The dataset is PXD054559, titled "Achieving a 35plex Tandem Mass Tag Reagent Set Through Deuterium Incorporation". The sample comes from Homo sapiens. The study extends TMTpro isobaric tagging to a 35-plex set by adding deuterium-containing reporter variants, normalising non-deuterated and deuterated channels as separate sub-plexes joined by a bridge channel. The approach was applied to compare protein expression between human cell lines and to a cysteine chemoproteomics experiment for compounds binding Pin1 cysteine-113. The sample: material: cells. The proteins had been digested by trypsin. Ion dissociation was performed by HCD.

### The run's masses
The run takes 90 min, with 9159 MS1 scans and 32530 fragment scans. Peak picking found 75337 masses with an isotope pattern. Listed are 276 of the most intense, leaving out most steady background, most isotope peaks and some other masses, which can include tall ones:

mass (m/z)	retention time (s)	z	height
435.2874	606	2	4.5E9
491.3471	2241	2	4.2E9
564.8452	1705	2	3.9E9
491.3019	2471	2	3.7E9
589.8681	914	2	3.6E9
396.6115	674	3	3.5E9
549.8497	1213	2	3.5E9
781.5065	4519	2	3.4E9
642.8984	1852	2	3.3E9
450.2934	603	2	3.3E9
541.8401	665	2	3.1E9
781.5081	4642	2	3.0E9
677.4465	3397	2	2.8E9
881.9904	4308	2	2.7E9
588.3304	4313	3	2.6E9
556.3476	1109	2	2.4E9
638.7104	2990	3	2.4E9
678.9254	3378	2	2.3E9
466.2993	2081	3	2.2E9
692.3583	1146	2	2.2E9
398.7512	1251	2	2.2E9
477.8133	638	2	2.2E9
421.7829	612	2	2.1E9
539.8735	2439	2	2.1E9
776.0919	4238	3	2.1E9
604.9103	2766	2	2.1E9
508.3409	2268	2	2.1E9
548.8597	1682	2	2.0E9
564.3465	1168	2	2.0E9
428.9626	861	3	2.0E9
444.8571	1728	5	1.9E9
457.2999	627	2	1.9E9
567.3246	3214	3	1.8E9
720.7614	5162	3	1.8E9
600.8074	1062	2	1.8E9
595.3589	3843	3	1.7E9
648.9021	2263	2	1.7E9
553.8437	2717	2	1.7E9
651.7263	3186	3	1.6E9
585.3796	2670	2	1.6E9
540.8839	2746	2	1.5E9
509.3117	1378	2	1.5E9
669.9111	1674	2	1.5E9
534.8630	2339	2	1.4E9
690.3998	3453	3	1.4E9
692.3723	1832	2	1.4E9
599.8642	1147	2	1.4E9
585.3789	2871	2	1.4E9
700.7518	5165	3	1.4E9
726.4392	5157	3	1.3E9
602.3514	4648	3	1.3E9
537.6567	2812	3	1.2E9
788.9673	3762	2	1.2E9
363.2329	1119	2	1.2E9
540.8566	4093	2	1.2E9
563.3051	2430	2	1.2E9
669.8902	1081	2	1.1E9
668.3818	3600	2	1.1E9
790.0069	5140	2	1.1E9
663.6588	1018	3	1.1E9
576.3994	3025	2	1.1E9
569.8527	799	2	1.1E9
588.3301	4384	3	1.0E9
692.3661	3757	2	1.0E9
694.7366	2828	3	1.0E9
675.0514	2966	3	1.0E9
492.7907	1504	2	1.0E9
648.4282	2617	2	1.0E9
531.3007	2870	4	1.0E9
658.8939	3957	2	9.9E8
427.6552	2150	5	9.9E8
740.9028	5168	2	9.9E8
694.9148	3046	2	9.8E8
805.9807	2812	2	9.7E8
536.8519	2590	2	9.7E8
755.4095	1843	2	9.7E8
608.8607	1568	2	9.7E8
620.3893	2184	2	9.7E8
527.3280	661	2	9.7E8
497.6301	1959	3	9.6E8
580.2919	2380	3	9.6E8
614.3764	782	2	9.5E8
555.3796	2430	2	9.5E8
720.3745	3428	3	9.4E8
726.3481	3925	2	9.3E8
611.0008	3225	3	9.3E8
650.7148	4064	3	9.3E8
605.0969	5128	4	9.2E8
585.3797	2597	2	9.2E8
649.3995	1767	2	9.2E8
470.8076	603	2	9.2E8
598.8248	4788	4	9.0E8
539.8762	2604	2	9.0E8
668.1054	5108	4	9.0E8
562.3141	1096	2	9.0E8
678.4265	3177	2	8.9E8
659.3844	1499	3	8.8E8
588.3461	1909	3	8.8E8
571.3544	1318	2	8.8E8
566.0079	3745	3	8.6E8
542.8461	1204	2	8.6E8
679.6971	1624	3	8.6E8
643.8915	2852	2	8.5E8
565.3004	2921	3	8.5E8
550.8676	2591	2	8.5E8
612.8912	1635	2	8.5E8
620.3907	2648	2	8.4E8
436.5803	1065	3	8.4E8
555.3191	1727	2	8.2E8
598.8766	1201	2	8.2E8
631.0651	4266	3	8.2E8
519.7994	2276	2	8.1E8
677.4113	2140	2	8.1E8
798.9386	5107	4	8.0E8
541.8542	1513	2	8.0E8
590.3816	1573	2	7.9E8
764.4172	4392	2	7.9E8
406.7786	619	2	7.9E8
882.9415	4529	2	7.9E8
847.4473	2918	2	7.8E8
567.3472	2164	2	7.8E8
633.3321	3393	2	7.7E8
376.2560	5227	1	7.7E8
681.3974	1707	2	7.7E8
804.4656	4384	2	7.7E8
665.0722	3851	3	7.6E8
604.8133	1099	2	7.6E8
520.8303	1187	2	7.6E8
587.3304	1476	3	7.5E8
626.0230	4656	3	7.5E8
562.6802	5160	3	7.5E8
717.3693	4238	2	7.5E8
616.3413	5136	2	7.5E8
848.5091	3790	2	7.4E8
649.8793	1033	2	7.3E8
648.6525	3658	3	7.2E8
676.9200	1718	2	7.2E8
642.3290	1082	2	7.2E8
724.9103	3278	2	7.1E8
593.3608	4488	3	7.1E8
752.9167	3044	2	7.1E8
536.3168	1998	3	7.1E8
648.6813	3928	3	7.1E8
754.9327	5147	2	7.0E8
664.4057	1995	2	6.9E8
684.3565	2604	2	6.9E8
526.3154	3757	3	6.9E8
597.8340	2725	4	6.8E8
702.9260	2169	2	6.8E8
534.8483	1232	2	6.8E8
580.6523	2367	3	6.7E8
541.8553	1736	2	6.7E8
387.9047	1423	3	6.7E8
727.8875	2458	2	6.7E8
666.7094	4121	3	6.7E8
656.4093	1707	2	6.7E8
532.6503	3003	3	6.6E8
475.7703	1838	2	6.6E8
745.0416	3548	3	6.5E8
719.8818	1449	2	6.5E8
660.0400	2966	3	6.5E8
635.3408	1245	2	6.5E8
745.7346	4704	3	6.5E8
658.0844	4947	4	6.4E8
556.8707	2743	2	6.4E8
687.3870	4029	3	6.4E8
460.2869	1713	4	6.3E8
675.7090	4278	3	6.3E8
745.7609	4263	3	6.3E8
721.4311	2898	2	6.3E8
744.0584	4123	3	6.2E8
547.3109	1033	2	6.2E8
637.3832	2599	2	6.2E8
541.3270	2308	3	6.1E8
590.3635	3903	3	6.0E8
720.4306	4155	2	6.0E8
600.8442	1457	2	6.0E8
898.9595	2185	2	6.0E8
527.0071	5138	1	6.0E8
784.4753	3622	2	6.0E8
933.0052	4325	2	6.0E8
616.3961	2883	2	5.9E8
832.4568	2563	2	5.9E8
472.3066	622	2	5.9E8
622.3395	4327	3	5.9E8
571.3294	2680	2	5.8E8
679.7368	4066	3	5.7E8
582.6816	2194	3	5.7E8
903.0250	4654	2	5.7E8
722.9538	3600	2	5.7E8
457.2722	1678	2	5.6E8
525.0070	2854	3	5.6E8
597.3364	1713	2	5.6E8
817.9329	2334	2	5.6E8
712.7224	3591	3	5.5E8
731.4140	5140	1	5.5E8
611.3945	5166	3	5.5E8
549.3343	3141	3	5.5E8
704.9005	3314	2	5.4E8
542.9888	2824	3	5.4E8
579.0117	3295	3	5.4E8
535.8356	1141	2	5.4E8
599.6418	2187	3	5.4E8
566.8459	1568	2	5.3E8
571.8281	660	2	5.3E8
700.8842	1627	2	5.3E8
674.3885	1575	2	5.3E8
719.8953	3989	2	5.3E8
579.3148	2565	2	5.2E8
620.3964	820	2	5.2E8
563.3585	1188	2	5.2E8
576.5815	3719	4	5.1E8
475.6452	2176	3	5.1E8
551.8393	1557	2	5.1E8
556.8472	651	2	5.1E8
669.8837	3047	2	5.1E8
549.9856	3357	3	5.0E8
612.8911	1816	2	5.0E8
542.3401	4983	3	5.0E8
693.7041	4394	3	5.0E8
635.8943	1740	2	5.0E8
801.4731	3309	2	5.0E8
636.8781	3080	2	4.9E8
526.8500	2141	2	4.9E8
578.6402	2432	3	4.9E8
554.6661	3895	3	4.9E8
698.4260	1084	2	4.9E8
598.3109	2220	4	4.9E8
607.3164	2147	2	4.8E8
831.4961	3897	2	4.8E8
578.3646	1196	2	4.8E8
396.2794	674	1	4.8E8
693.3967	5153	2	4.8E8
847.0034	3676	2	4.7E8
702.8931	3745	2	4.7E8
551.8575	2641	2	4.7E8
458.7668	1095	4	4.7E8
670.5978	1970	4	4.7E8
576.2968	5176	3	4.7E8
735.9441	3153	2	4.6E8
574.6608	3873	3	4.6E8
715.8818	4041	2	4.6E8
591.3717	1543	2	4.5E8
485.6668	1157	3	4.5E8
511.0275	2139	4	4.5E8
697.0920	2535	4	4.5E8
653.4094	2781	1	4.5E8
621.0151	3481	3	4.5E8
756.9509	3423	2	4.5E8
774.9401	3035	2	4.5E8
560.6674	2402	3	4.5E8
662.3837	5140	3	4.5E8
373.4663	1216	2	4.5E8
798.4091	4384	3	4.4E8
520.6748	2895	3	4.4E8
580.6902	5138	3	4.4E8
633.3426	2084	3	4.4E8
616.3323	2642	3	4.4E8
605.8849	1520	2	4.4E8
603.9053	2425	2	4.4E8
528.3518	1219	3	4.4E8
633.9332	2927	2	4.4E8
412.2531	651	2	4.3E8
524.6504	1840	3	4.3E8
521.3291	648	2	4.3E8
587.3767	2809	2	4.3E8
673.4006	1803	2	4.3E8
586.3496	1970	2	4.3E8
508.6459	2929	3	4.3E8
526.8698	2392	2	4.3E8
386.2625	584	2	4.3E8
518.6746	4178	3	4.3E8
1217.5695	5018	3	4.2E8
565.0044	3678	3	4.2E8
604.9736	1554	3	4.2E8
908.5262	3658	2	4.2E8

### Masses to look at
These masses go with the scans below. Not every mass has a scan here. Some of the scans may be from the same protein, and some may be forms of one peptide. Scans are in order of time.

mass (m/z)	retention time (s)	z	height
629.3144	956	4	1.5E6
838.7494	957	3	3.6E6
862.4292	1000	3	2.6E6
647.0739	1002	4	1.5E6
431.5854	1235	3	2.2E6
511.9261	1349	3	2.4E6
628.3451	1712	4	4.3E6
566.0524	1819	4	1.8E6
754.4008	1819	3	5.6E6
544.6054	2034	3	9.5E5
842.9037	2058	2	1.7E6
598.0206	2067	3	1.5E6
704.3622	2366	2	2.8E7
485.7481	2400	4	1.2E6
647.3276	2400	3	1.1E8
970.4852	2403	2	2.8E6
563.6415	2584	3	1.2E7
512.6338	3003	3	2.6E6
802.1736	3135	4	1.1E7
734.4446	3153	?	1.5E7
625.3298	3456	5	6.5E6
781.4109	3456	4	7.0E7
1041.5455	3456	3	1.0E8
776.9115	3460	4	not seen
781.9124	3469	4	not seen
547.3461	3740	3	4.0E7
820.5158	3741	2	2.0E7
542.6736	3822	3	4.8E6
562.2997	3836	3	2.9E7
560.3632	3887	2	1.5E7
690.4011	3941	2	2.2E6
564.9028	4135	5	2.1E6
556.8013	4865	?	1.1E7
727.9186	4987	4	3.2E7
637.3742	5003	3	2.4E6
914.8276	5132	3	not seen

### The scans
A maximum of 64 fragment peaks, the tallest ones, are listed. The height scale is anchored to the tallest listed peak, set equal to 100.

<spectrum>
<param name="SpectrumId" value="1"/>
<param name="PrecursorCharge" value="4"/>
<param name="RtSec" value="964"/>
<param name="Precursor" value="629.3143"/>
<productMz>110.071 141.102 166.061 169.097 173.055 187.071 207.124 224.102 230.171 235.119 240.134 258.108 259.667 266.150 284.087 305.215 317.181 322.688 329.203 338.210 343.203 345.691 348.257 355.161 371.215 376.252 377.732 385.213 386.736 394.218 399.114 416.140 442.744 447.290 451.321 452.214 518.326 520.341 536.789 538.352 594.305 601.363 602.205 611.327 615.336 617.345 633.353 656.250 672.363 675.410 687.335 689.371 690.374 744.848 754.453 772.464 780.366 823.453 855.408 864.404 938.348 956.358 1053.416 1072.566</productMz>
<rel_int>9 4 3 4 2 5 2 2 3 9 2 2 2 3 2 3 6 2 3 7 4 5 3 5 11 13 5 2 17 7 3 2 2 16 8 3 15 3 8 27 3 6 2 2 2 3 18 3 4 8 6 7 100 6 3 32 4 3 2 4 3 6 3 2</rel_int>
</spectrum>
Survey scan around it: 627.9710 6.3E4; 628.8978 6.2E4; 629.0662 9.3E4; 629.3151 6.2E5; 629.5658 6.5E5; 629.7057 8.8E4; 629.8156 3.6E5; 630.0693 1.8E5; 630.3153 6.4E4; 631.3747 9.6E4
Peak identities:
ion	m/z
Imm-H	110.071
internal PA-CO	141.102
internal PA	169.097
internal DG	173.055
internal AD	187.071
internal PH-CO	207.124
internal PH	235.119
internal PAA	240.134
internal AAD	258.108
internal PPA	266.150
intact tag	305.215
y3-H2O^2	329.203
y3^2	338.210
a1	348.257
internal PAAD	355.161
b1	376.252
y4-H2O^2	377.732
y4^2	386.736
internal DGQD	416.140
b2	447.290
y1	451.321
internal PPAAD	452.214
b3	518.326
y2-H2O	520.341
y7^2	536.789
y2	538.352
y8^2	594.305
b4-H2O	615.336
b4	633.353
b5-H2O	672.363
y3	675.410
y10^2	687.335
b5	690.374
y11^2	744.848
y4-H2O	754.453
y4	772.464
y12^2	780.366
y14-H2O^2	855.408
y14^2	864.404
y7	1072.566
Peptide: [TMTpro]-AAADGPPAADGEDGQDPHSK[TMTpro], 0.99
Protein: Thioredoxin domain-containing protein 5 (TXNDC5, Q8NBS9)

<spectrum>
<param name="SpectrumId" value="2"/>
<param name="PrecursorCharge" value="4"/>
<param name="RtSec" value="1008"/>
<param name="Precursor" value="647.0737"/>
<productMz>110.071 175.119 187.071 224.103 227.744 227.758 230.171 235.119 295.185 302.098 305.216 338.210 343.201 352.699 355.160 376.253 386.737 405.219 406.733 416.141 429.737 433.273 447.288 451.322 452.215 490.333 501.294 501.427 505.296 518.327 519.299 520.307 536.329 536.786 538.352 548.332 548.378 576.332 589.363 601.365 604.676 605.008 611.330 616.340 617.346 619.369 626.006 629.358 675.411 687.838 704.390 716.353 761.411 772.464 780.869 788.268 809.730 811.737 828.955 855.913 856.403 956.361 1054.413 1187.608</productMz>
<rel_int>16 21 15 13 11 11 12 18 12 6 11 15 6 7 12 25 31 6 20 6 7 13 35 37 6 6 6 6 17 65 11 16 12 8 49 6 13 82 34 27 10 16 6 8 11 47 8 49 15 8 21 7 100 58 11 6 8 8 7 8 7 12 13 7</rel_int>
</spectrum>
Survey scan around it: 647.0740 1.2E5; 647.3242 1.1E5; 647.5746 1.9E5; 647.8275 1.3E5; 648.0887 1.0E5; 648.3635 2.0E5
Compared with scan 1, this peptide measures about 71.04 Da heavier. Recurring here: that scan's b3, y1, y2, y3, y3^2, y4, y4^2 and y7^2. Moved by the same mass: that scan's b4 to 704.390 (b5 here), b5 to 761.411 (b6 here).
Peak identities:
ion	m/z
Imm-H	110.071
internal AD	187.071
internal PH	235.119
internal DGE	302.098
intact tag	305.216
y3^2	338.210
internal PAAD	355.160
b1	376.253
y4^2	386.737
internal DGQD	416.141
b2	447.288
y1	451.322
internal PPAAD	452.215
a3	490.333
b3	518.327
y7^2	536.786
y2	538.352
b4	589.363
y3	675.411
b5	704.390
b6	761.411
y4	772.464
y8	1187.608
Peptide: [TMTpro]-AAAADGPPAADGEDGQDPHSK[TMTpro], 0.99
Protein: Thioredoxin domain-containing protein 5 (TXNDC5, Q8NBS9)

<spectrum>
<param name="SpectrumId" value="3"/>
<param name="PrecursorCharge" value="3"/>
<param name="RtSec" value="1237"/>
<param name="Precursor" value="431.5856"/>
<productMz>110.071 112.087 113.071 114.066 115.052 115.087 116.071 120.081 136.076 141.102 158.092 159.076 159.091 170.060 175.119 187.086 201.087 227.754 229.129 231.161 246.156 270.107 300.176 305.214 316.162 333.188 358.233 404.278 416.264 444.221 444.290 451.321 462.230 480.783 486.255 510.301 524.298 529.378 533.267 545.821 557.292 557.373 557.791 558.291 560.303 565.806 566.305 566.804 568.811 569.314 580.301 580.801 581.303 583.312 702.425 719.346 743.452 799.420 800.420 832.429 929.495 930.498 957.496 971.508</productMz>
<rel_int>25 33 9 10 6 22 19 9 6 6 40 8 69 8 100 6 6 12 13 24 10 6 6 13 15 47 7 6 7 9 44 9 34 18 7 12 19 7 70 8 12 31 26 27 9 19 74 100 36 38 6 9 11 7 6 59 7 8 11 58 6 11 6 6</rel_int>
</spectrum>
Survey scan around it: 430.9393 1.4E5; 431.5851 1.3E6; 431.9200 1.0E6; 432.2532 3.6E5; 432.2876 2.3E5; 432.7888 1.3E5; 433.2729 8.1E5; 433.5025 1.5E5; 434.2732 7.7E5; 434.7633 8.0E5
Peak identities:
ion	m/z
Imm-R-NH3	112.087
y1-NH3	158.092
internal SA	159.076
Imm-W	159.091
y1	175.119
internal AE	201.087
y2-NH3	229.129
b1^2	231.161
y2	246.156
intact tag	305.214
y3-NH3	316.162
y3	333.188
b4^2	416.264
y4-H2O	444.221
y4	462.230
b5^2	480.783
b6^2	524.298
y5	533.267
b2-NH3	557.373
y6	719.346
b3-NH3	743.452
y7	832.429
Peptide: [TMTpro]-RLWAESAR, 0.99
Protein: Retinol dehydrogenase 13 (RDH13, Q8NBN7)

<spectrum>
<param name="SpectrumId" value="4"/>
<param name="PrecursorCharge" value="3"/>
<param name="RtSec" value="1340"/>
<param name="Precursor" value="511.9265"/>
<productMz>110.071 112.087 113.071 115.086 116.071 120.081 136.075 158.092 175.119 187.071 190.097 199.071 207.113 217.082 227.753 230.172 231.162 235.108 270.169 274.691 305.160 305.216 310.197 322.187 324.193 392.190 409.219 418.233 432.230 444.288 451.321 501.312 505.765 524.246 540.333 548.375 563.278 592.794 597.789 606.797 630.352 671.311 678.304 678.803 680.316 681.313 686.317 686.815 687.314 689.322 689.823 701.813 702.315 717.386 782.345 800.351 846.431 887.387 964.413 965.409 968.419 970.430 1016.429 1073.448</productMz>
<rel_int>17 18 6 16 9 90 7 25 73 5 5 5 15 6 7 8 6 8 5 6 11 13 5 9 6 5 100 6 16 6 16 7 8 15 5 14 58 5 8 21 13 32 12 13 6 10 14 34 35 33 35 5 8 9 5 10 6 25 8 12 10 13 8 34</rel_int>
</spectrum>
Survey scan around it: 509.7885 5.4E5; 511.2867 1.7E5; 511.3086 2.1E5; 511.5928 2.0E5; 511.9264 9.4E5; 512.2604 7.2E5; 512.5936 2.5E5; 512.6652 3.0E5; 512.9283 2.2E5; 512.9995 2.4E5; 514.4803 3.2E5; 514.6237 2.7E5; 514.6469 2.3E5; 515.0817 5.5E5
Peak identities:
ion	m/z
Imm-R-NH3	112.087
Imm-F	120.081
y1-NH3	158.092
y1	175.119
internal GE	187.071
internal ES-H2O	199.071
internal SF-CO	207.113
internal ES	217.082
b1^2	231.162
internal SF	235.108
y2-NH3	305.160
intact tag	305.216
y2	322.187
b3^2	324.193
y3-NH3	392.190
y3	409.219
b5^2	432.230
b2-NH3	501.312
b6^2	505.765
y4	524.246
b7^2	563.278
b8-H2O^2	597.789
b8^2	606.797
b3-NH3	630.352
y5	671.311
b4-NH3	717.386
y6-H2O	782.345
y6	800.351
b5-NH3	846.431
y7	887.387
y8	1016.429
y9	1073.448
Peptide: [TMTpro]-RGESEFDSFR, 0.99
Protein: 3'-5' RNA helicase YTHDC2 (YTHDC2, Q9H6S0)

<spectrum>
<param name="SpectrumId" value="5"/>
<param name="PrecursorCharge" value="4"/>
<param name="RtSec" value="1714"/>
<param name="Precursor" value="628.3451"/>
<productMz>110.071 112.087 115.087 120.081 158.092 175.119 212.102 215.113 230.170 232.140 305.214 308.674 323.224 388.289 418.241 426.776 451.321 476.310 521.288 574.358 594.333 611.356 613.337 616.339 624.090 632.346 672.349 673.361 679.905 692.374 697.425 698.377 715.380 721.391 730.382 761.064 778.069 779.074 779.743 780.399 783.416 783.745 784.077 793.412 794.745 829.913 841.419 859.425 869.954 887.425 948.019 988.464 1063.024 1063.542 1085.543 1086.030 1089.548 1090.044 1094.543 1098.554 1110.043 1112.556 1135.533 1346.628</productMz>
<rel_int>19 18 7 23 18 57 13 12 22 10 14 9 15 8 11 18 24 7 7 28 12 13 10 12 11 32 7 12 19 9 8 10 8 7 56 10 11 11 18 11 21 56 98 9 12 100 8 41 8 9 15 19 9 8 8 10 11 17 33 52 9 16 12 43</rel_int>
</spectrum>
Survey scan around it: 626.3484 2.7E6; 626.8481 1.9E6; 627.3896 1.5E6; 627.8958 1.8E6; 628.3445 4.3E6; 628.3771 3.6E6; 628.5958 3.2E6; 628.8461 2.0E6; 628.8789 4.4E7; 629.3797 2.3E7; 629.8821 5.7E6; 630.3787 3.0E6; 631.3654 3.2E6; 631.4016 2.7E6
Peak identities:
ion	m/z
Imm-R-NH3	112.087
Imm-F	120.081
y1-NH3	158.092
y1	175.119
internal PN	212.102
y2-NH3	215.113
y2	232.140
intact tag	305.214
y6^2	308.674
y4	418.241
b2^2	426.776
b3^2	476.310
b5-NH3^2	574.358
b10^3	594.333
b11^3	613.337
y6	616.339
p-NH3^4	624.090
b12^3	632.346
y7	673.361
b7-NH3^2	679.905
b14^3	698.377
y8	730.382
y16^2	829.913
y9-H2O	841.419
y9	859.425
y17^2	887.425
b12^2	948.019
y10	988.464
y11	1135.533
y13	1346.628
Peptide: [TMTpro]-K[TMTpro]DVGRPNFEEGGPTSVGR, 0.99
Protein: GRB10-interacting GYF protein 2 (GIGYF2, Q6Y7W6)

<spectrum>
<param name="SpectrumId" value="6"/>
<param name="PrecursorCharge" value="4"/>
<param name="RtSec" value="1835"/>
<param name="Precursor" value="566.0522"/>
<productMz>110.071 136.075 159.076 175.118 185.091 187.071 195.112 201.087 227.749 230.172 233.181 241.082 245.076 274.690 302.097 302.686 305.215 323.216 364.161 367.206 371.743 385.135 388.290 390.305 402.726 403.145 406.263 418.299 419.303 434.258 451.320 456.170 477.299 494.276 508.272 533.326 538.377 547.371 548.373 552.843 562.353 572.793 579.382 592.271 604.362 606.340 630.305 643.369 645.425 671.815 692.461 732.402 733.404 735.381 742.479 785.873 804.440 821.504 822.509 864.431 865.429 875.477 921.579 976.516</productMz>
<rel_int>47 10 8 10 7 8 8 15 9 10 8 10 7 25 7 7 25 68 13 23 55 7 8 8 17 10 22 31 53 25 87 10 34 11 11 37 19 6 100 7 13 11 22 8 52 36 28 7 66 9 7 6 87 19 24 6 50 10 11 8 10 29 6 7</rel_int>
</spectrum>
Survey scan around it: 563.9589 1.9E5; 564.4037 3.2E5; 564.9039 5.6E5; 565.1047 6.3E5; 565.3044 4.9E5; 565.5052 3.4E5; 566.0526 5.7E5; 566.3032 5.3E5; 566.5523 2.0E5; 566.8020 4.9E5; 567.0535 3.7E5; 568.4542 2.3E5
Peak identities:
ion	m/z
Imm-H	110.071
intact tag	305.215
internal PEH	364.161
b1	406.263
y1	451.320
b2	477.299
y2-NH3	562.353
y2	579.382
internal PEHVE	592.271
b3	606.340
y3	692.461
b4	735.381
y4	821.504
y4 M+1	822.509
b5	864.431
Peptide: [TMTpro]-TAEEENPEHVEIQK[TMTpro], 0.99
Protein: U3 small nucleolar ribonucleoprotein protein MPP10 (MPHOSPH10, O00566)

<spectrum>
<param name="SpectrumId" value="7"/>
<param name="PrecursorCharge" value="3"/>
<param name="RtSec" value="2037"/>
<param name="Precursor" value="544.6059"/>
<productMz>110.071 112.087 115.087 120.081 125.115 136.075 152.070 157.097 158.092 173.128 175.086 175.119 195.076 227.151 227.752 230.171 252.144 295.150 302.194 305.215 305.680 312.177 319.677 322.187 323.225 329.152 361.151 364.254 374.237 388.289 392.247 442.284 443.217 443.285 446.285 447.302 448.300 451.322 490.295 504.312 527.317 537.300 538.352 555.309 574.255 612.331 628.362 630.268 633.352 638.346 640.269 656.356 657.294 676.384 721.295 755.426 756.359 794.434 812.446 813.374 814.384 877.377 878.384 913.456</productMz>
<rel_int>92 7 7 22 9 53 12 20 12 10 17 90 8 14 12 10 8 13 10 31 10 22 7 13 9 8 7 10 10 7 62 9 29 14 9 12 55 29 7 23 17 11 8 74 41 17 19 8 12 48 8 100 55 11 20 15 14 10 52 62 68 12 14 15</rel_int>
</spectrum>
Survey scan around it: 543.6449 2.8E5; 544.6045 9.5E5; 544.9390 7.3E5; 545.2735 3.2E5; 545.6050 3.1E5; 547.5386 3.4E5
Peak identities:
ion	m/z
Imm-H	110.071
Imm-R-NH3	112.087
Imm-Y	136.075
internal VG	157.097
y1-NH3	158.092
y1	175.119
y2-NH3	295.150
intact tag	305.215
y2	312.177
y5-CH4SO^2	329.152
y5^2	361.151
a1	364.254
b1	392.247
y3	443.217
a2	527.317
b2-H2O	537.300
b2	555.309
y4	574.255
a3	628.362
b3-H2O	638.346
b3	656.356
y5-CH4SO	657.294
y5	721.295
b4	755.426
y6-CH4SO	756.359
b5-H2O	794.434
b5	812.446
y7	877.377
Peptide: [TMTpro]-SYTVGVM[Oxidation]MMHR, 0.95
Protein: Serpin H1 (SERPINH1, P50454)

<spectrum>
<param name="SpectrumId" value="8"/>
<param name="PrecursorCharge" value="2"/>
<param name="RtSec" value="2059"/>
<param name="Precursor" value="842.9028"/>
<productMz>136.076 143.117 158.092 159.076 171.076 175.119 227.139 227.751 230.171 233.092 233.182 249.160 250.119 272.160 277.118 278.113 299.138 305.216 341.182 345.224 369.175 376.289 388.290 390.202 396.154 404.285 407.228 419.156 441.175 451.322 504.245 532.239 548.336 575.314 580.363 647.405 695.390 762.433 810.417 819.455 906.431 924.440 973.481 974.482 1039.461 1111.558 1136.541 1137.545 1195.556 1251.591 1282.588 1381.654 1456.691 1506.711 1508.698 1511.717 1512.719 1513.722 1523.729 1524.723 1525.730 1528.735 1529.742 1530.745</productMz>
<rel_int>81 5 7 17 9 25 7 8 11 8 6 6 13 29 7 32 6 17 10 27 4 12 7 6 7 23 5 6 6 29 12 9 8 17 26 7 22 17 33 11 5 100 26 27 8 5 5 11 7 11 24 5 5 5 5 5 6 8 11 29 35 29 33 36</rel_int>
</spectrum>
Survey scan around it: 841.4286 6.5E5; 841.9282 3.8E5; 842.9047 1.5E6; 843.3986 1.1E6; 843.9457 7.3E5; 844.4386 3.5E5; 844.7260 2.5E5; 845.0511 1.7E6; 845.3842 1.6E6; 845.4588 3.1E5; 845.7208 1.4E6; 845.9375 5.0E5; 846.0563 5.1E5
Peak identities:
ion	m/z
Imm-Y	136.076
b2	159.076
b3	272.160
intact tag	305.216
internal YNY	441.175
y1	451.322
b5-NH3	532.239
y2	580.363
y3	695.390
y4	810.417
y5	973.481
y5 M+1	974.482
y6	1136.541
Peptide: TGLYNYYDDEK[TMTpro], 0.99
Protein: Serpin H1 (SERPINH1, P50454)

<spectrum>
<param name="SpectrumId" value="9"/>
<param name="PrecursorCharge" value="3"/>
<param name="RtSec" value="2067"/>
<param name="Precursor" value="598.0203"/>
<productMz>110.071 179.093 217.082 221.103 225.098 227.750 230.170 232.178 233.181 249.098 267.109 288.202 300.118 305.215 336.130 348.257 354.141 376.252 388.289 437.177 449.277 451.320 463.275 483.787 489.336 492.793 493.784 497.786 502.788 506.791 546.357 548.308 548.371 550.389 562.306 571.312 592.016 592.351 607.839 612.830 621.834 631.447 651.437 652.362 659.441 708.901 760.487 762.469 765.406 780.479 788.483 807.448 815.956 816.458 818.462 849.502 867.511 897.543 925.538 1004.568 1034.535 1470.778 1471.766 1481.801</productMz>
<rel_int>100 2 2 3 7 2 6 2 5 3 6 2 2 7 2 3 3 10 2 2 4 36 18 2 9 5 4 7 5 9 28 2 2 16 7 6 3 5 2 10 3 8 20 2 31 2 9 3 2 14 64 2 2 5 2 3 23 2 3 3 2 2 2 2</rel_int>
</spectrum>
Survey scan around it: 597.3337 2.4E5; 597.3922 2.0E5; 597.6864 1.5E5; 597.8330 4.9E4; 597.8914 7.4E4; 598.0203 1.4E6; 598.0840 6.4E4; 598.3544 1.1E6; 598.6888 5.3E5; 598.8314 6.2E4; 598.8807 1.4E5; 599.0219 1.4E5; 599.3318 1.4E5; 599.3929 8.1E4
Peak identities:
ion	m/z
Imm-H	110.071
internal SE	217.082
internal HS	225.098
internal EH-H2O	249.098
internal EH	267.109
intact tag	305.215
internal EHS-H2O	336.130
a1	348.257
internal EHS	354.141
b1	376.252
y1	451.320
b6^2	463.275
b2	489.336
y6-H2O^2	493.784
b7-H2O^2	497.786
y6^2	502.788
b7^2	506.791
b3	546.357
y2	550.389
b8-H2O^2	562.306
b8^2	571.312
p-H2O^3	592.016
p-NH3^3	592.351
b9-H2O^2	612.830
b9^2	621.834
a4	631.447
y3	651.437
y9^2	652.362
b4	659.441
y10^2	708.901
a5	760.487
y4-H2O	762.469
y4	780.479
b5	788.483
y5-H2O	849.502
y5	867.511
a6	897.543
b6	925.538
y6	1004.568
Peptide: [TMTpro]-ALGLEHSETVK[TMTpro], 0.99
Protein: Thioredoxin domain-containing protein 5 (TXNDC5, Q8NBS9)

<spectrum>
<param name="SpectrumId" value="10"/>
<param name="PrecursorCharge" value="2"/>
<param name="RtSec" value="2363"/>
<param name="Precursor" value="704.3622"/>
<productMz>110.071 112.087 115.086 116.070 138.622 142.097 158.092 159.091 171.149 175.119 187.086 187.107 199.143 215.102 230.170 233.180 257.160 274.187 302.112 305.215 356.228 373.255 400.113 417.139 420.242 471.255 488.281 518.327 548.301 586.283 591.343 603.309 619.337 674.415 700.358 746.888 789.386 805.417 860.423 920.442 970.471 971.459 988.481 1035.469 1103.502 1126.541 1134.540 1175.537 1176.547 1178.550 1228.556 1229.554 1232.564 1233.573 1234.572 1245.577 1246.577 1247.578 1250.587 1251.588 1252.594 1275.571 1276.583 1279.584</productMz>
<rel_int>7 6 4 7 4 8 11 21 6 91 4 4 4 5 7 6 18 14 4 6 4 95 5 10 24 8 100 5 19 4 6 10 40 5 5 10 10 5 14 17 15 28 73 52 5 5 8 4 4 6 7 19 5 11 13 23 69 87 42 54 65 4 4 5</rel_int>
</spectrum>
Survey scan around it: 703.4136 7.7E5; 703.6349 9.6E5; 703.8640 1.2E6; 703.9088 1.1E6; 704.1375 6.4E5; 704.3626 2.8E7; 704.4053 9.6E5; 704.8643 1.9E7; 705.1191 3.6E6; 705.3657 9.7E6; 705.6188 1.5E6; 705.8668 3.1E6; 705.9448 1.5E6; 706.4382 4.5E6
Peak identities:
ion	m/z
Imm-R-NH3	112.087
y1-NH3	158.092
Imm-W	159.091
internal VV-CO	171.149
y1	175.119
internal DV-CO	187.107
internal VV	199.143
internal DV	215.102
y2-NH3	257.160
y2	274.187
internal WD	302.112
intact tag	305.215
y3-NH3	356.228
y3	373.255
internal WDD	417.139
b1	420.242
y4-NH3	471.255
y4	488.281
b2	548.301
y5-NH3	586.283
a3	591.343
y5	603.309
b3	619.337
y6	789.386
b4	805.417
y7	860.423
b5	920.442
y8-H2O	970.471
y8-NH3	971.459
y8	988.481
b6	1035.469
b7	1134.540
Peptide: [TMTpro]-DQAWDDVVR, 0.99
Protein: U3 small nucleolar ribonucleoprotein protein MPP10 (MPHOSPH10, O00566)

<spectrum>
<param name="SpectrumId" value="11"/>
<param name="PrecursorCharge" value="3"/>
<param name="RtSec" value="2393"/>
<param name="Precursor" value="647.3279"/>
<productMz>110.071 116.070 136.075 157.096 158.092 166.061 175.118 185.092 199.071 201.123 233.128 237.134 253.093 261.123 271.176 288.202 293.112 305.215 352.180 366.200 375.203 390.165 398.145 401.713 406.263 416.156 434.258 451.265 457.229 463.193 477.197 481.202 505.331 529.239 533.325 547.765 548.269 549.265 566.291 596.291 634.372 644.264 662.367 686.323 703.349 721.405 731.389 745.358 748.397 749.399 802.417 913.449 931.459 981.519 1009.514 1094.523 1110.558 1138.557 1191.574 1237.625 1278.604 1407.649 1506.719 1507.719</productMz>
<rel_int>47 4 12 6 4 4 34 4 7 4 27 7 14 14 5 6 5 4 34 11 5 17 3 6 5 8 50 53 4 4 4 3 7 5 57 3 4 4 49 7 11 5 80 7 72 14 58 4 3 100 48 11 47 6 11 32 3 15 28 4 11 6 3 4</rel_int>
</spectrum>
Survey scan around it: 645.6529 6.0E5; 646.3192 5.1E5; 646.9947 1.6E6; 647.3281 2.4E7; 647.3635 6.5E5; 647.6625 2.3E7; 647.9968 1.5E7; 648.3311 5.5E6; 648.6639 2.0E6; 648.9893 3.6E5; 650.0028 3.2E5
Peak identities:
ion	m/z
Imm-H	110.071
Imm-Y	136.075
internal SP-CO	157.096
y1-NH3	158.092
y1	175.118
internal SP	185.092
internal PY-CO	233.128
internal VH	237.134
internal HD	253.093
internal PY	261.123
y2-NH3	271.176
y2	288.202
internal YE	293.112
intact tag	305.215
y5^2	352.180
internal PYE	390.165
y6^2	401.713
a1	406.263
internal HDY	416.156
b1	434.258
y3	451.265
y7-H2O^2	457.229
internal ESPY	477.197
internal EVHD	481.202
a2	505.331
internal YEVH	529.239
b2	533.325
y8^2	547.765
y8^2 M+1	548.269
y4-NH3	549.265
y4	566.291
y9^2	596.291
a3	634.372
b3	662.367
y5-NH3	686.323
y5	703.349
a4	721.405
b4-H2O	731.389
b10^2	745.358
b4	749.399
y6	802.417
y7-H2O	913.449
y7	931.459
a6	981.519
b6	1009.514
y8	1094.523
a7	1110.558
b7	1138.557
y9	1191.574
b8	1237.625
y10	1278.604
y11	1407.649
y12	1506.719
y12 M+1	1507.719
Peptide: [TMTpro]-EVESPYEVHDYIR, 0.99
Protein: GRB10-interacting GYF protein 2 (GIGYF2, Q6Y7W6)

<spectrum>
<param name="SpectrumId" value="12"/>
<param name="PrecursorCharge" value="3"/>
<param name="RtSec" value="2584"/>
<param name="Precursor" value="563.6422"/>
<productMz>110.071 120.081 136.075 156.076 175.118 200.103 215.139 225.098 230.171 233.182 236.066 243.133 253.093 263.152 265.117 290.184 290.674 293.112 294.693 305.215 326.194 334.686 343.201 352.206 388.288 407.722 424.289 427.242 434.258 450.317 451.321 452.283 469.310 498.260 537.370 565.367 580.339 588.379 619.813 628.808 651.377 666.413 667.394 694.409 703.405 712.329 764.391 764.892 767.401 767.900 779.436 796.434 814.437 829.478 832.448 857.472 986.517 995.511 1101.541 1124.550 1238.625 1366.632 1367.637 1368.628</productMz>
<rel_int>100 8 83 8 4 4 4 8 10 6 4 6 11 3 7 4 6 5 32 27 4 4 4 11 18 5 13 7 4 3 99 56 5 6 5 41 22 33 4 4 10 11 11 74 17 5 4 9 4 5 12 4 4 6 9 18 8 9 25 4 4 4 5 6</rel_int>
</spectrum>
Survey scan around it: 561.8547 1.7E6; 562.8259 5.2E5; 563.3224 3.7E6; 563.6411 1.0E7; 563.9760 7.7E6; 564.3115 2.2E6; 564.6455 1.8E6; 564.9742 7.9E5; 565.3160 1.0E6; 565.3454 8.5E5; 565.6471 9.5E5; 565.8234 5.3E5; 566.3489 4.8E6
Peak identities:
ion	m/z
Imm-H	110.071
Imm-F	120.081
Imm-Y	136.075
internal LE-CO	215.139
internal DH-CO	225.098
internal LE	243.133
internal DH	253.093
internal EY-CO	265.117
internal EY	293.112
y2^2	294.693
intact tag	305.215
y3-H2O^2	343.201
y3^2	352.206
y4-H2O^2	407.722
a1	424.289
y1	451.321
b1	452.283
y5^2	498.260
a2	537.370
b2	565.367
y2	588.379
a3	666.413
b3	694.409
y3	703.405
y4-H2O	814.437
a4	829.478
y4	832.448
b4	857.472
b5	986.517
y5	995.511
b6	1101.541
y6	1124.550
Peptide: [TMTpro]-FLEYEDHK[TMTpro], 0.99
Protein: Heterogeneous nuclear ribonucleoprotein R (HNRNPR, O43390) (or a close relative)

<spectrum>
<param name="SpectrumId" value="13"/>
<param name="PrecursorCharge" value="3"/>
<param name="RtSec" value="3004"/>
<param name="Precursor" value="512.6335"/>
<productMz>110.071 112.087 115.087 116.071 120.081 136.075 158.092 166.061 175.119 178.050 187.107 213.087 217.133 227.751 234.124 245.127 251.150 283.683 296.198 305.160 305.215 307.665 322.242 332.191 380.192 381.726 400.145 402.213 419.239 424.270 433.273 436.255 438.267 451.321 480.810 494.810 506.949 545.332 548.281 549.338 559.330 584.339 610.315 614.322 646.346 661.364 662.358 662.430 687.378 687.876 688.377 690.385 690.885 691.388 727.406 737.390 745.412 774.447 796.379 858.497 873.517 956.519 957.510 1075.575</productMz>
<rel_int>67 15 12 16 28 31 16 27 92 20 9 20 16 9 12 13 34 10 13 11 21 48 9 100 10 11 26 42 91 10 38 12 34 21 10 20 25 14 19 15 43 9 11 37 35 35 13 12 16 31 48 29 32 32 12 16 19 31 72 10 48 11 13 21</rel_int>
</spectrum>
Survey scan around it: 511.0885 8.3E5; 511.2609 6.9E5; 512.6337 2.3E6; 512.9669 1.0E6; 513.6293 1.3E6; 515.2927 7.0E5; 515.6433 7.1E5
Peak identities:
ion	m/z
Imm-R-NH3	112.087
Imm-F	120.081
y1-NH3	158.092
y1	175.119
internal PF-CO	217.133
internal PF	245.127
y2-NH3	305.160
intact tag	305.215
b3^2	332.191
b4^2	381.726
y3-NH3	402.213
y3	419.239
b5^2	438.267
b6^2	494.810
y4	548.281
b7^2	559.330
b3-NH3	646.346
y5	661.364
b4-NH3	745.412
y6	774.447
b5-NH3	858.497
y7	873.517
y9	1075.575
Peptide: [TMTpro]-RSDVLLEPFR, 0.99
Protein: Alpha-methylacyl-CoA racemase (AMACR, Q9UHK6)

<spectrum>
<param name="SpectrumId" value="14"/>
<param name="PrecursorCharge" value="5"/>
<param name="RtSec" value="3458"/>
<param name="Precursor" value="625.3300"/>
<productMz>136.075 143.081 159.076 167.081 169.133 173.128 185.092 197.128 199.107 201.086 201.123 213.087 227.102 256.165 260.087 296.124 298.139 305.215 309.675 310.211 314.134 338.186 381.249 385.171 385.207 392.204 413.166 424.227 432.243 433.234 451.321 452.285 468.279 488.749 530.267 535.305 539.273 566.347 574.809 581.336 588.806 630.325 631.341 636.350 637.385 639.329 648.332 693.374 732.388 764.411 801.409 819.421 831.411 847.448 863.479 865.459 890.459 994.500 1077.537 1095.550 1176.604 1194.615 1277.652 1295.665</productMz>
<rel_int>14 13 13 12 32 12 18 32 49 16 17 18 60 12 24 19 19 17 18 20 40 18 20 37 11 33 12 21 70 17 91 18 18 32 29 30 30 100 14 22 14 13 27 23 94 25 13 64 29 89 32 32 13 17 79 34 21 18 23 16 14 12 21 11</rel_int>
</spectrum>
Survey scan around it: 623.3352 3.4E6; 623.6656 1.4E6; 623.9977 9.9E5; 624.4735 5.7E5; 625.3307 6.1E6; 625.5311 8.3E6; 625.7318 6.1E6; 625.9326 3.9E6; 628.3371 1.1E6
Peak identities:
ion	m/z
internal AA	143.081
internal TG	159.076
internal PS-H2O	167.081
internal PV-CO	169.133
internal TV-CO	173.128
internal PS	185.092
internal PV	197.128
internal TP	199.107
internal EA	201.086
internal TV	201.123
internal EP	227.102
internal LAA	256.165
internal PSE-H2O	296.124
internal EAP	298.139
intact tag	305.215
internal PVL	310.211
internal PSE	314.134
internal APVL	381.249
internal PSEA	385.171
internal VTPS	385.207
internal PEAD	413.166
y5^2	432.243
y1	451.321
internal PVLAA	452.285
b2	535.305
y2	566.347
b3	636.350
y3	637.385
b4	693.374
b5	764.411
b6-H2O	847.448
y5	863.479
b6	865.459
b7	994.500
b8-H2O	1077.537
b8	1095.550
b9-H2O	1176.604
b9	1194.615
b10-H2O	1277.652
b10	1295.665
Peptide: [TMTpro]-TETGATETVTPSEAPVLAAEPEADK[TMTpro], 0.99
Protein: Thioredoxin domain-containing protein 5 (TXNDC5, Q8NBS9)

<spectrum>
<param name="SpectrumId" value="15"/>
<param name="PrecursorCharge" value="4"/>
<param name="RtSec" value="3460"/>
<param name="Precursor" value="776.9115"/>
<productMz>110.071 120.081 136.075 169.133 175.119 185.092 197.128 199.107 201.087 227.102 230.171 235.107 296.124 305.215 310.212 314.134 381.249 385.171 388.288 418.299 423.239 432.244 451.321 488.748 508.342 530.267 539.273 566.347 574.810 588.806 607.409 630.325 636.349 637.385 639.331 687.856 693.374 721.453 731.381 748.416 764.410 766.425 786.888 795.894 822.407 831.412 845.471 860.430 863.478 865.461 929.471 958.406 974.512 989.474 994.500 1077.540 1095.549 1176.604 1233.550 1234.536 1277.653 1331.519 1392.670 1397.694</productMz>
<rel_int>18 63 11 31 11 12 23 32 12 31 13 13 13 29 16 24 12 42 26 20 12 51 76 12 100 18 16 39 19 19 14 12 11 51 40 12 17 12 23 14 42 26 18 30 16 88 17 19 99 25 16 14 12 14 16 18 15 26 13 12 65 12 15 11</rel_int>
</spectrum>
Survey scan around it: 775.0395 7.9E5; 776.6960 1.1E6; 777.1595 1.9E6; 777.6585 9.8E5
Compared with scan 14, the neutral mass is about 18.00 Da lighter. The peaks in common include scan 14's b5, b6, b7, y1, y2, y3, y5 and y5^2. Moved by the same mass: scan 14's b8 to 1077.540, b9 to 1176.604, b10 to 1277.653.
Peak identities:
ion	m/z
internal TET[Dehydrated]-H2O	296.124
intact tag	305.215
internal PVL	310.212
internal TET[Dehydrated]	314.134
internal APVL	381.249
internal ATET[Dehydrated]	385.171
y5-H2O^2	423.239
y5^2	432.244
y1	451.321
y2	566.347
b3	636.349
y3	637.385
b4	693.374
y4-H2O	748.416
b5	764.410
y4	766.425
y5-H2O	845.471
y5	863.478
b6	865.461
y6-H2O	974.512
b7	994.500
b8	1077.540
b9	1176.604
b10	1277.653
Peptide: [TMTpro]-TETGATET[Dehydrated]VTPSEAPVLAAEPEADK[TMTpro], 0.70 / [TMTpro]-TETGATETVT[Dehydrated]PSEAPVLAAEPEADK[TMTpro], 0.10 / [TMTpro]-TETGATE[Dehydrated]TVTPSEAPVLAAEPEADK[TMTpro], 0.05
Same sequence; the site is what is uncertain.
Protein: Thioredoxin domain-containing protein 5 (TXNDC5, Q8NBS9)

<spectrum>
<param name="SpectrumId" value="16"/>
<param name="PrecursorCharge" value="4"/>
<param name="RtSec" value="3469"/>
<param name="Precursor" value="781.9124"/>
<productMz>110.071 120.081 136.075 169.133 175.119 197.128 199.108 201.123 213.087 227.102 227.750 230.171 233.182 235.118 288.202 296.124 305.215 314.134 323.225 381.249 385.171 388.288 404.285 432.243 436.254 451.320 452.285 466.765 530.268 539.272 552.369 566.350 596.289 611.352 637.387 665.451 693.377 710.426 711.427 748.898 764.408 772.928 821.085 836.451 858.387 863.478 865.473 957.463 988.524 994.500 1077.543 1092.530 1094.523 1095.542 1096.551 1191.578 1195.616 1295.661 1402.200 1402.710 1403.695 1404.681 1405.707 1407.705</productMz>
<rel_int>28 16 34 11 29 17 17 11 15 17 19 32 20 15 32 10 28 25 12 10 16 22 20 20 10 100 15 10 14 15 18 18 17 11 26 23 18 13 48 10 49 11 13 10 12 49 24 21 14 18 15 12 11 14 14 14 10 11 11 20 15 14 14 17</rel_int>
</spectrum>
Peak identities:
ion	m/z
internal PSE-H2O	296.124
intact tag	305.215
internal PSE	314.134
internal APVL	381.249
internal PSEA	385.171
y5^2	432.243
y1	451.320
internal PVLAA	452.285
y2	566.350
y3	637.387
b4	693.377
b5	764.408
y5	863.478
b6	865.473
b7	994.500
b8-H2O	1077.543
b8	1095.542
b8 M+1	1096.551
b10	1295.661
Peptide: [TMTpro]-TETGATETVTPSEAPVLAAEPEADK[TMTpro] with an M+2 precursor, 0.90
Protein: Thioredoxin domain-containing protein 5 (TXNDC5, Q8NBS9)

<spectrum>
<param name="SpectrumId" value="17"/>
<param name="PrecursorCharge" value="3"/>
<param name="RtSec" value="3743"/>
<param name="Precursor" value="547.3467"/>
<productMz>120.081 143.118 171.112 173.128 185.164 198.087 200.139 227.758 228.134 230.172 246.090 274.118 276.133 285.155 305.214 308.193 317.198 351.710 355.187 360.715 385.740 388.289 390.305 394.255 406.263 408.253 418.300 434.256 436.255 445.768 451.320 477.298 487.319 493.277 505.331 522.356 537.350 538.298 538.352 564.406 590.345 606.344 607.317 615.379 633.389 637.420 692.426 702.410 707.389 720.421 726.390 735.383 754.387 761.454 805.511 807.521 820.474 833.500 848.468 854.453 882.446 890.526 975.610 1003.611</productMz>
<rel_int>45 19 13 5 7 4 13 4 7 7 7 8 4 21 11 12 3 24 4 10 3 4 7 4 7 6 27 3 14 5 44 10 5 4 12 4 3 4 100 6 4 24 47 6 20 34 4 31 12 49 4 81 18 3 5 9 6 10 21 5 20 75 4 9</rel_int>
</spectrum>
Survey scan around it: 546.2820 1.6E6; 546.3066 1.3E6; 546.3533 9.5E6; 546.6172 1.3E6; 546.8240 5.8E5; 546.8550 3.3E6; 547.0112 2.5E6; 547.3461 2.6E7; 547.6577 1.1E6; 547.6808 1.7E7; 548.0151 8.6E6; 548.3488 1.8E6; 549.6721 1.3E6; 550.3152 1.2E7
Peak identities:
ion	m/z
internal LG-CO	143.118
internal LG	171.112
intact tag	305.214
a1	390.305
b1	418.300
y1	451.320
b2-H2O	487.319
b2	505.331
y2	538.352
b3-H2O	615.379
b3	633.389
y3	637.420
a4	692.426
b4-H2O	702.410
b4	720.421
a5	805.511
y5	807.521
b5	833.500
b6	890.526
a7	975.610
b7	1003.611
Peptide: [TMTpro]-LSQSLGLVSK[TMTpro], 0.99
Protein: 3'-5' RNA helicase YTHDC2 (YTHDC2, Q9H6S0)

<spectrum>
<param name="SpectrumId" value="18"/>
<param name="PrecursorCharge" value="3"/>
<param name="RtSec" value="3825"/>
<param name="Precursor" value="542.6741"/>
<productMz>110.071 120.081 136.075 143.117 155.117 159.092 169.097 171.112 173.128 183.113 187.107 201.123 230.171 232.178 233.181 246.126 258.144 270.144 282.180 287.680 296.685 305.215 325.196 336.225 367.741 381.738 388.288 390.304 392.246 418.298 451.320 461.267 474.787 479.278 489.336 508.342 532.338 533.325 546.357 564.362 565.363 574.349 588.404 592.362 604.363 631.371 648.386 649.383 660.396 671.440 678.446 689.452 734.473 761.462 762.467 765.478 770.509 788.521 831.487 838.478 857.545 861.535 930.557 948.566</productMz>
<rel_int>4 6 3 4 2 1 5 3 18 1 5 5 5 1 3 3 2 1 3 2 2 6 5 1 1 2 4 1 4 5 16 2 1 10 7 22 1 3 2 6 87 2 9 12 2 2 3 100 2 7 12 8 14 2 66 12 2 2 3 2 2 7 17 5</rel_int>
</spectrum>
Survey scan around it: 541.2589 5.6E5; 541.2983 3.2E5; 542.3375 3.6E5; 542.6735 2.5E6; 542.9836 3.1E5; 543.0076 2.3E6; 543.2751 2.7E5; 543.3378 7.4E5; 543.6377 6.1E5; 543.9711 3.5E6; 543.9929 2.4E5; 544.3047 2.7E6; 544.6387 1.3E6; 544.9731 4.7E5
Peak identities:
ion	m/z
internal LG-CO	143.117
internal VS-H2O	169.097
internal LG	171.112
internal SL-CO	173.128
internal SL-H2O	183.113
internal VS	187.107
internal SL	201.123
internal SLG	258.144
intact tag	305.215
b1	392.246
y1	451.320
b2-H2O	461.267
b2	479.278
y2	508.342
a3	564.362
y3	565.363
b3-H2O	574.349
b3	592.362
b4-H2O	631.371
b4	649.383
y4	678.446
a5	734.473
b5	762.467
y5	765.478
b6	861.535
b7-H2O	930.557
b7	948.566
Peptide: [TMTpro]-SSLGLVSLGGK[TMTpro], 0.99
Protein: Serpin H1 (SERPINH1, P50454)

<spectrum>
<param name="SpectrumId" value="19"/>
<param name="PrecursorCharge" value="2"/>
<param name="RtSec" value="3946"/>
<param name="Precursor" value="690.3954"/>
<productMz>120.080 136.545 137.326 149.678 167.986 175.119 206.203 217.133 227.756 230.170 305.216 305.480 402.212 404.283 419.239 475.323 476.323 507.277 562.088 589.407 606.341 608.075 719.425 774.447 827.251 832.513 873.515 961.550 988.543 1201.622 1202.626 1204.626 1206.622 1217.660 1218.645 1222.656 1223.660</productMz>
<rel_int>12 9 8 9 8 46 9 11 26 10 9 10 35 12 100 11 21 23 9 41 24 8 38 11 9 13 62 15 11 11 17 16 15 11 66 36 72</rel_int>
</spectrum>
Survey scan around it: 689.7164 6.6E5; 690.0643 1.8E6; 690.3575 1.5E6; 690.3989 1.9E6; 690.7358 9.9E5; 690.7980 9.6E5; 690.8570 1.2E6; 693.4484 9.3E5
Against scan 13, this peptide measures about 156.10 Da lighter. Recurring here: scan 13's y1, y3, y6 and y7.
Peak identities:
ion	m/z
Imm-F	120.080
y1	175.119
intact tag	305.216
y3-NH3	402.212
y3	419.239
b2	507.277
b3	606.341
b4	719.425
y6	774.447
b5	832.513
y7	873.515
b6	961.550
y8	988.543
Peptide: [TMTpro]-SDVLLEPFR, 0.99
Protein: Alpha-methylacyl-CoA racemase (AMACR, Q9UHK6)

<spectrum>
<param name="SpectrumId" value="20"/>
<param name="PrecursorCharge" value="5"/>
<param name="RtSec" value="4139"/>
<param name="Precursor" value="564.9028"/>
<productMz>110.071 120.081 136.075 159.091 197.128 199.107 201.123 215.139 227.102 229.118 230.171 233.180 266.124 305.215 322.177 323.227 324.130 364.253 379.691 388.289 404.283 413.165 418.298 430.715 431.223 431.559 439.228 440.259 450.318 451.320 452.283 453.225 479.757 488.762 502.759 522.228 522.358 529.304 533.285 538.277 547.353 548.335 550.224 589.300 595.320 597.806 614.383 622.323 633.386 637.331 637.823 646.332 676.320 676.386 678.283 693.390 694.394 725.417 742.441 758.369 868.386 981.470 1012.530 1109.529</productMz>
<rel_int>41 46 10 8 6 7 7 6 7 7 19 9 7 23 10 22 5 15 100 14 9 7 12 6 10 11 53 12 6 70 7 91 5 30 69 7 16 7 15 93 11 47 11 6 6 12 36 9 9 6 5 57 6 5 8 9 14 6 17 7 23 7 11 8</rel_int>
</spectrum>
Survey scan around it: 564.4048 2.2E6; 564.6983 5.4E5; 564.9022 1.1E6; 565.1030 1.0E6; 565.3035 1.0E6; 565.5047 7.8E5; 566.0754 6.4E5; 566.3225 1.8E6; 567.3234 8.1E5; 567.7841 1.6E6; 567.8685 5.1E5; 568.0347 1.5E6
Peak identities:
ion	m/z
Imm-H	110.071
Imm-F	120.081
Imm-Y	136.075
internal PE-CO	199.107
internal LD-CO	201.123
internal PE	227.102
internal LD	229.118
internal HQ	266.124
intact tag	305.215
b3^2	322.177
internal GEH	324.130
a1	364.253
b4^2	379.691
internal PEGE	413.165
y8^3	431.223
y8^3 M+1	431.559
y1	451.320
b5^2	453.225
b6^2	502.759
b2	529.304
y6^2	533.285
b7^2	538.277
internal PEGEH	550.224
y7^2	597.806
y2	614.383
y8-H2O^2	637.331
y8-NH3^2	637.823
y8^2	646.332
internal PEGEHQ	678.283
y3-NH3	725.417
y3	742.441
b4	758.369
Peptide: [TMTpro]-SHNDFVAILDLPEGEHQYK[TMTpro], 0.99
Protein: 5'-AMP-activated protein kinase subunit beta-2 (PRKAB2, O43741)

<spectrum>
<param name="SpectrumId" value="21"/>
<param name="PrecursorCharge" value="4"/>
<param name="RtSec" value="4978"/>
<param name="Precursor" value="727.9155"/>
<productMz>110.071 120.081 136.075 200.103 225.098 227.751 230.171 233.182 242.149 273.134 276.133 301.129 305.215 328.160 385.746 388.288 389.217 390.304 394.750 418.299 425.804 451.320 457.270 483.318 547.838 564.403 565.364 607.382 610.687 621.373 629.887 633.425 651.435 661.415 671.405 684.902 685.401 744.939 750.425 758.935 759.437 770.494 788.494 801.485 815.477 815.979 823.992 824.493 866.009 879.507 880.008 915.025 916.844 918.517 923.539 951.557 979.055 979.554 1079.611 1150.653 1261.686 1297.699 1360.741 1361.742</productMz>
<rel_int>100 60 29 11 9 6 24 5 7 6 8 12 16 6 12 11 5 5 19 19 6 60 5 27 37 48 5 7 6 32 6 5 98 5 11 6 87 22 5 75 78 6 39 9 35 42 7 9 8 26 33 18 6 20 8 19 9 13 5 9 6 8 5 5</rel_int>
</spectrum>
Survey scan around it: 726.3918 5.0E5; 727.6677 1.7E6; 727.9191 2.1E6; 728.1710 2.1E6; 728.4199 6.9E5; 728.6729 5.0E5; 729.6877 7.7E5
Peak identities:
ion	m/z
Imm-H	110.071
Imm-F	120.081
Imm-Y	136.075
internal QA	200.103
internal HS	225.098
internal LQ	242.149
internal YH-CO	273.134
internal FQ	276.133
internal YH	301.129
intact tag	305.215
internal QAQ	328.160
y4-H2O^2	385.746
internal QFL	389.217
a1	390.304
y4^2	394.750
b1	418.299
b2^2	425.804
y1	451.320
b3^2	483.318
b4^2	547.838
y2	564.403
b5^2	621.373
y3-H2O	633.425
y3	651.435
b6^2	685.401
b7-NH3^2	750.425
b7^2	758.935
b7^2 M+1	759.437
y4	788.494
b8^2	815.477
b8^2 M+1	815.979
b9^2	879.507
b9^2 M+1	880.008
b10^2	915.025
y5	951.557
b11^2	979.055
b11^2 M+1	979.554
y6	1079.611
y7	1150.653
y8-NH3	1261.686
Peptide: [TMTpro]-IK[TMTpro]DEFQFLQAQYHSLK[TMTpro] with an M+1 precursor, 0.95
Protein: Transducin-like enhancer protein 3 (TLE3, Q04726)

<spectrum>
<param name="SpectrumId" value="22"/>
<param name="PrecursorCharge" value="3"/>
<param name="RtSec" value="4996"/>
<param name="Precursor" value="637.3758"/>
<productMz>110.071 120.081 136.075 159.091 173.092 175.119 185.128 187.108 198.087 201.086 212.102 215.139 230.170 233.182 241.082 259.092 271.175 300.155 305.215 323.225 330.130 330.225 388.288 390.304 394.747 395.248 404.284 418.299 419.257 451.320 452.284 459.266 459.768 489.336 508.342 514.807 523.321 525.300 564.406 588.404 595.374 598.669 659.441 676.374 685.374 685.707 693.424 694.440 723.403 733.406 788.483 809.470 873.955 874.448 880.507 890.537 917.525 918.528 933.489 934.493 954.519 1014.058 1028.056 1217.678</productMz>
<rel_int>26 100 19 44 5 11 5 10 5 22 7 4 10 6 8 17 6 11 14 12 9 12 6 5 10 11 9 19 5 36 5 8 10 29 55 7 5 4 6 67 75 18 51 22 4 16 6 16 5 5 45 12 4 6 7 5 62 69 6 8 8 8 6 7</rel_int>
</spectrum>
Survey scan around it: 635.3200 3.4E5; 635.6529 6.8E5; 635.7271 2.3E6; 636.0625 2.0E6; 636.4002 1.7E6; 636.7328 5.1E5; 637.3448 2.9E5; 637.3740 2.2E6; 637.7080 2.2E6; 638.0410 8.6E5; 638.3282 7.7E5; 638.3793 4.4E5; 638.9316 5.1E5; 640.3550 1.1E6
Peak identities:
ion	m/z
internal AE-CO	173.092
internal LA	185.128
internal VS	187.108
internal AE	201.086
internal EE-H2O	241.082
internal EE	259.092
internal VAE	300.155
intact tag	305.215
internal AEE	330.130
a1	390.304
b1	418.299
y1	451.320
b2	489.336
y2	508.342
b3	588.404
y3	595.374
b4	659.441
y4	694.440
b5	788.483
y5	809.470
y6	880.507
b6	917.525
b6 M+1	918.528
Peptide: [TMTpro]-LAVAEELADVSGK[TMTpro], 0.99
Protein: Retinol dehydrogenase 13 (RDH13, Q8NBN7)

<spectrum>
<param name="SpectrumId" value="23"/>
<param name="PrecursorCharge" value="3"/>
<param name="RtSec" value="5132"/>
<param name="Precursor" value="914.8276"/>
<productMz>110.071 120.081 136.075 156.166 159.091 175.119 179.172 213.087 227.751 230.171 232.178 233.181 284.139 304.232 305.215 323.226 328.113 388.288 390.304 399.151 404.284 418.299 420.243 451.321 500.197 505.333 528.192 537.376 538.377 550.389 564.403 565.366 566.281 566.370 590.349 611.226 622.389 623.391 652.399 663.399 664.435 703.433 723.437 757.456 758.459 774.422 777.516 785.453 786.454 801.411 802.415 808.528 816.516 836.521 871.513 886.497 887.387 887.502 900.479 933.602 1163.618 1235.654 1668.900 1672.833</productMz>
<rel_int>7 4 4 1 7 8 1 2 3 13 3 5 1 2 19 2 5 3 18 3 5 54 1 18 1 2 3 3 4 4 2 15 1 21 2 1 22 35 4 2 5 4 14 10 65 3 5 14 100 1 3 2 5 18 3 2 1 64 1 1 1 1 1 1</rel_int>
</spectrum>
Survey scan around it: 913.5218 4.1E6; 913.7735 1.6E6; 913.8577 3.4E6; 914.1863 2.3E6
Peak identities:
ion	m/z
Imm-F	120.081
intact tag	305.215
b1	404.284
y1	451.321
b2	505.333
y2	550.389
b3	652.399
y3	664.435
b4	723.437
y4	777.516
a5	808.528
b5	836.521
y6	933.602
Peptide: [TMTpro]-VTFALPDDAETEDTGVLNVK[TMTpro], 0.90
Protein: U3 small nucleolar ribonucleoprotein protein MPP10 (MPHOSPH10, O00566)

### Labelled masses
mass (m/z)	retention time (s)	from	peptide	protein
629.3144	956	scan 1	[TMTpro]-AAADGPPAADGEDGQDPHSK[TMTpro]	TXNDC5
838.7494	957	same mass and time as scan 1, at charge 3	[TMTpro]-AAADGPPAADGEDGQDPHSK[TMTpro]	TXNDC5
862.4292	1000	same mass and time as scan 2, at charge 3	[TMTpro]-AAAADGPPAADGEDGQDPHSK[TMTpro]	TXNDC5
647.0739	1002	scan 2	[TMTpro]-AAAADGPPAADGEDGQDPHSK[TMTpro]	TXNDC5
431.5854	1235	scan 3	[TMTpro]-RLWAESAR	RDH13
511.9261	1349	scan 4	[TMTpro]-RGESEFDSFR	YTHDC2
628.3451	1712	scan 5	[TMTpro]-K[TMTpro]DVGRPNFEEGGPTSVGR	GIGYF2
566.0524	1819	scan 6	[TMTpro]-TAEEENPEHVEIQK[TMTpro]	MPHOSPH10
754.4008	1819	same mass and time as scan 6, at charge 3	[TMTpro]-TAEEENPEHVEIQK[TMTpro]	MPHOSPH10
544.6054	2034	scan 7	[TMTpro]-SYTVGVM[Oxidation]MMHR	SERPINH1
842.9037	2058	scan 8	TGLYNYYDDEK[TMTpro]	SERPINH1
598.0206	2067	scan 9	[TMTpro]-ALGLEHSETVK[TMTpro]	TXNDC5
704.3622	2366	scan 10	[TMTpro]-DQAWDDVVR	MPHOSPH10
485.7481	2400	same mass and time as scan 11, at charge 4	[TMTpro]-EVESPYEVHDYIR	GIGYF2
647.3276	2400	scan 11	[TMTpro]-EVESPYEVHDYIR	GIGYF2
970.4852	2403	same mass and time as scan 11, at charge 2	[TMTpro]-EVESPYEVHDYIR	GIGYF2
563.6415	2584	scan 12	[TMTpro]-FLEYEDHK[TMTpro]	HNRNPR (or a close relative)
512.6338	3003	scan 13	[TMTpro]-RSDVLLEPFR	AMACR
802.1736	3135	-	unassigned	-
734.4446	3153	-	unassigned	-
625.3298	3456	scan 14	[TMTpro]-TETGATETVTPSEAPVLAAEPEADK[TMTpro]	TXNDC5
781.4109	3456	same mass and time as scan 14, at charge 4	[TMTpro]-TETGATETVTPSEAPVLAAEPEADK[TMTpro]	TXNDC5
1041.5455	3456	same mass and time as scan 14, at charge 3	[TMTpro]-TETGATETVTPSEAPVLAAEPEADK[TMTpro]	TXNDC5
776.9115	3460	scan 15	[TMTpro]-TETGATET[Dehydrated]VTPSEAPVLAAEPEADK[TMTpro] (site uncertain)	TXNDC5
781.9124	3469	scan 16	[TMTpro]-TETGATETVTPSEAPVLAAEPEADK[TMTpro] with an M+2 precursor	TXNDC5
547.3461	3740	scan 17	[TMTpro]-LSQSLGLVSK[TMTpro]	YTHDC2
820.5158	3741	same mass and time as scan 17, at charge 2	[TMTpro]-LSQSLGLVSK[TMTpro]	YTHDC2
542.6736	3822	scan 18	[TMTpro]-SSLGLVSLGGK[TMTpro]	SERPINH1
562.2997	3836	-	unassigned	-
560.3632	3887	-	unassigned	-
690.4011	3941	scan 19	[TMTpro]-SDVLLEPFR	AMACR
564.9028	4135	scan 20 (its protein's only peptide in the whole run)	[TMTpro]-SHNDFVAILDLPEGEHQYK[TMTpro]	PRKAB2 (rests on one peptide)
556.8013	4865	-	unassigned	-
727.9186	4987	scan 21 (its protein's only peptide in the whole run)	[TMTpro]-IK[TMTpro]DEFQFLQAQYHSLK[TMTpro] with an M+1 precursor	TLE3 (rests on one peptide)
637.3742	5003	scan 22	[TMTpro]-LAVAEELADVSGK[TMTpro]	RDH13
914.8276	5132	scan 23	[TMTpro]-VTFALPDDAETEDTGVLNVK[TMTpro]	MPHOSPH10

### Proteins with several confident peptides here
- Scans 1, 2, 9, 14, 15 and 16: 4 peptides of Thioredoxin domain-containing protein 5 (TXNDC5, Q8NBS9). These scans cover residues 43-63, 231-241 and 297-321 of its 432 residues.
- Scans 3 and 22: 2 peptides of Retinol dehydrogenase 13 (RDH13, Q8NBN7). These scans cover residues 274-286 and 308-315 of its 331 residues.
- Scans 4 and 17: 2 peptides of 3'-5' RNA helicase YTHDC2 (YTHDC2, Q9H6S0). These scans cover residues 81-90 and 181-190 of its 1430 residues.
- Scans 5 and 11: 2 peptides of GRB10-interacting GYF protein 2 (GIGYF2, Q6Y7W6). These scans cover residues 175-192 and 1163-1175 of its 1299 residues.
- Scans 6, 10 and 23: 3 peptides of U3 small nucleolar ribonucleoprotein protein MPP10 (MPHOSPH10, O00566). These scans cover residues 331-350, 435-443 and 485-498 of its 681 residues.
- Scans 7, 8 and 18: 3 peptides of Serpin H1 (SERPINH1, P50454). These scans cover residues 76-86 and 229-250 of its 418 residues.
- Scans 13 and 19: 2 peptides of Alpha-methylacyl-CoA racemase (AMACR, Q9UHK6). These scans cover residues 72-81 of its 382 residues.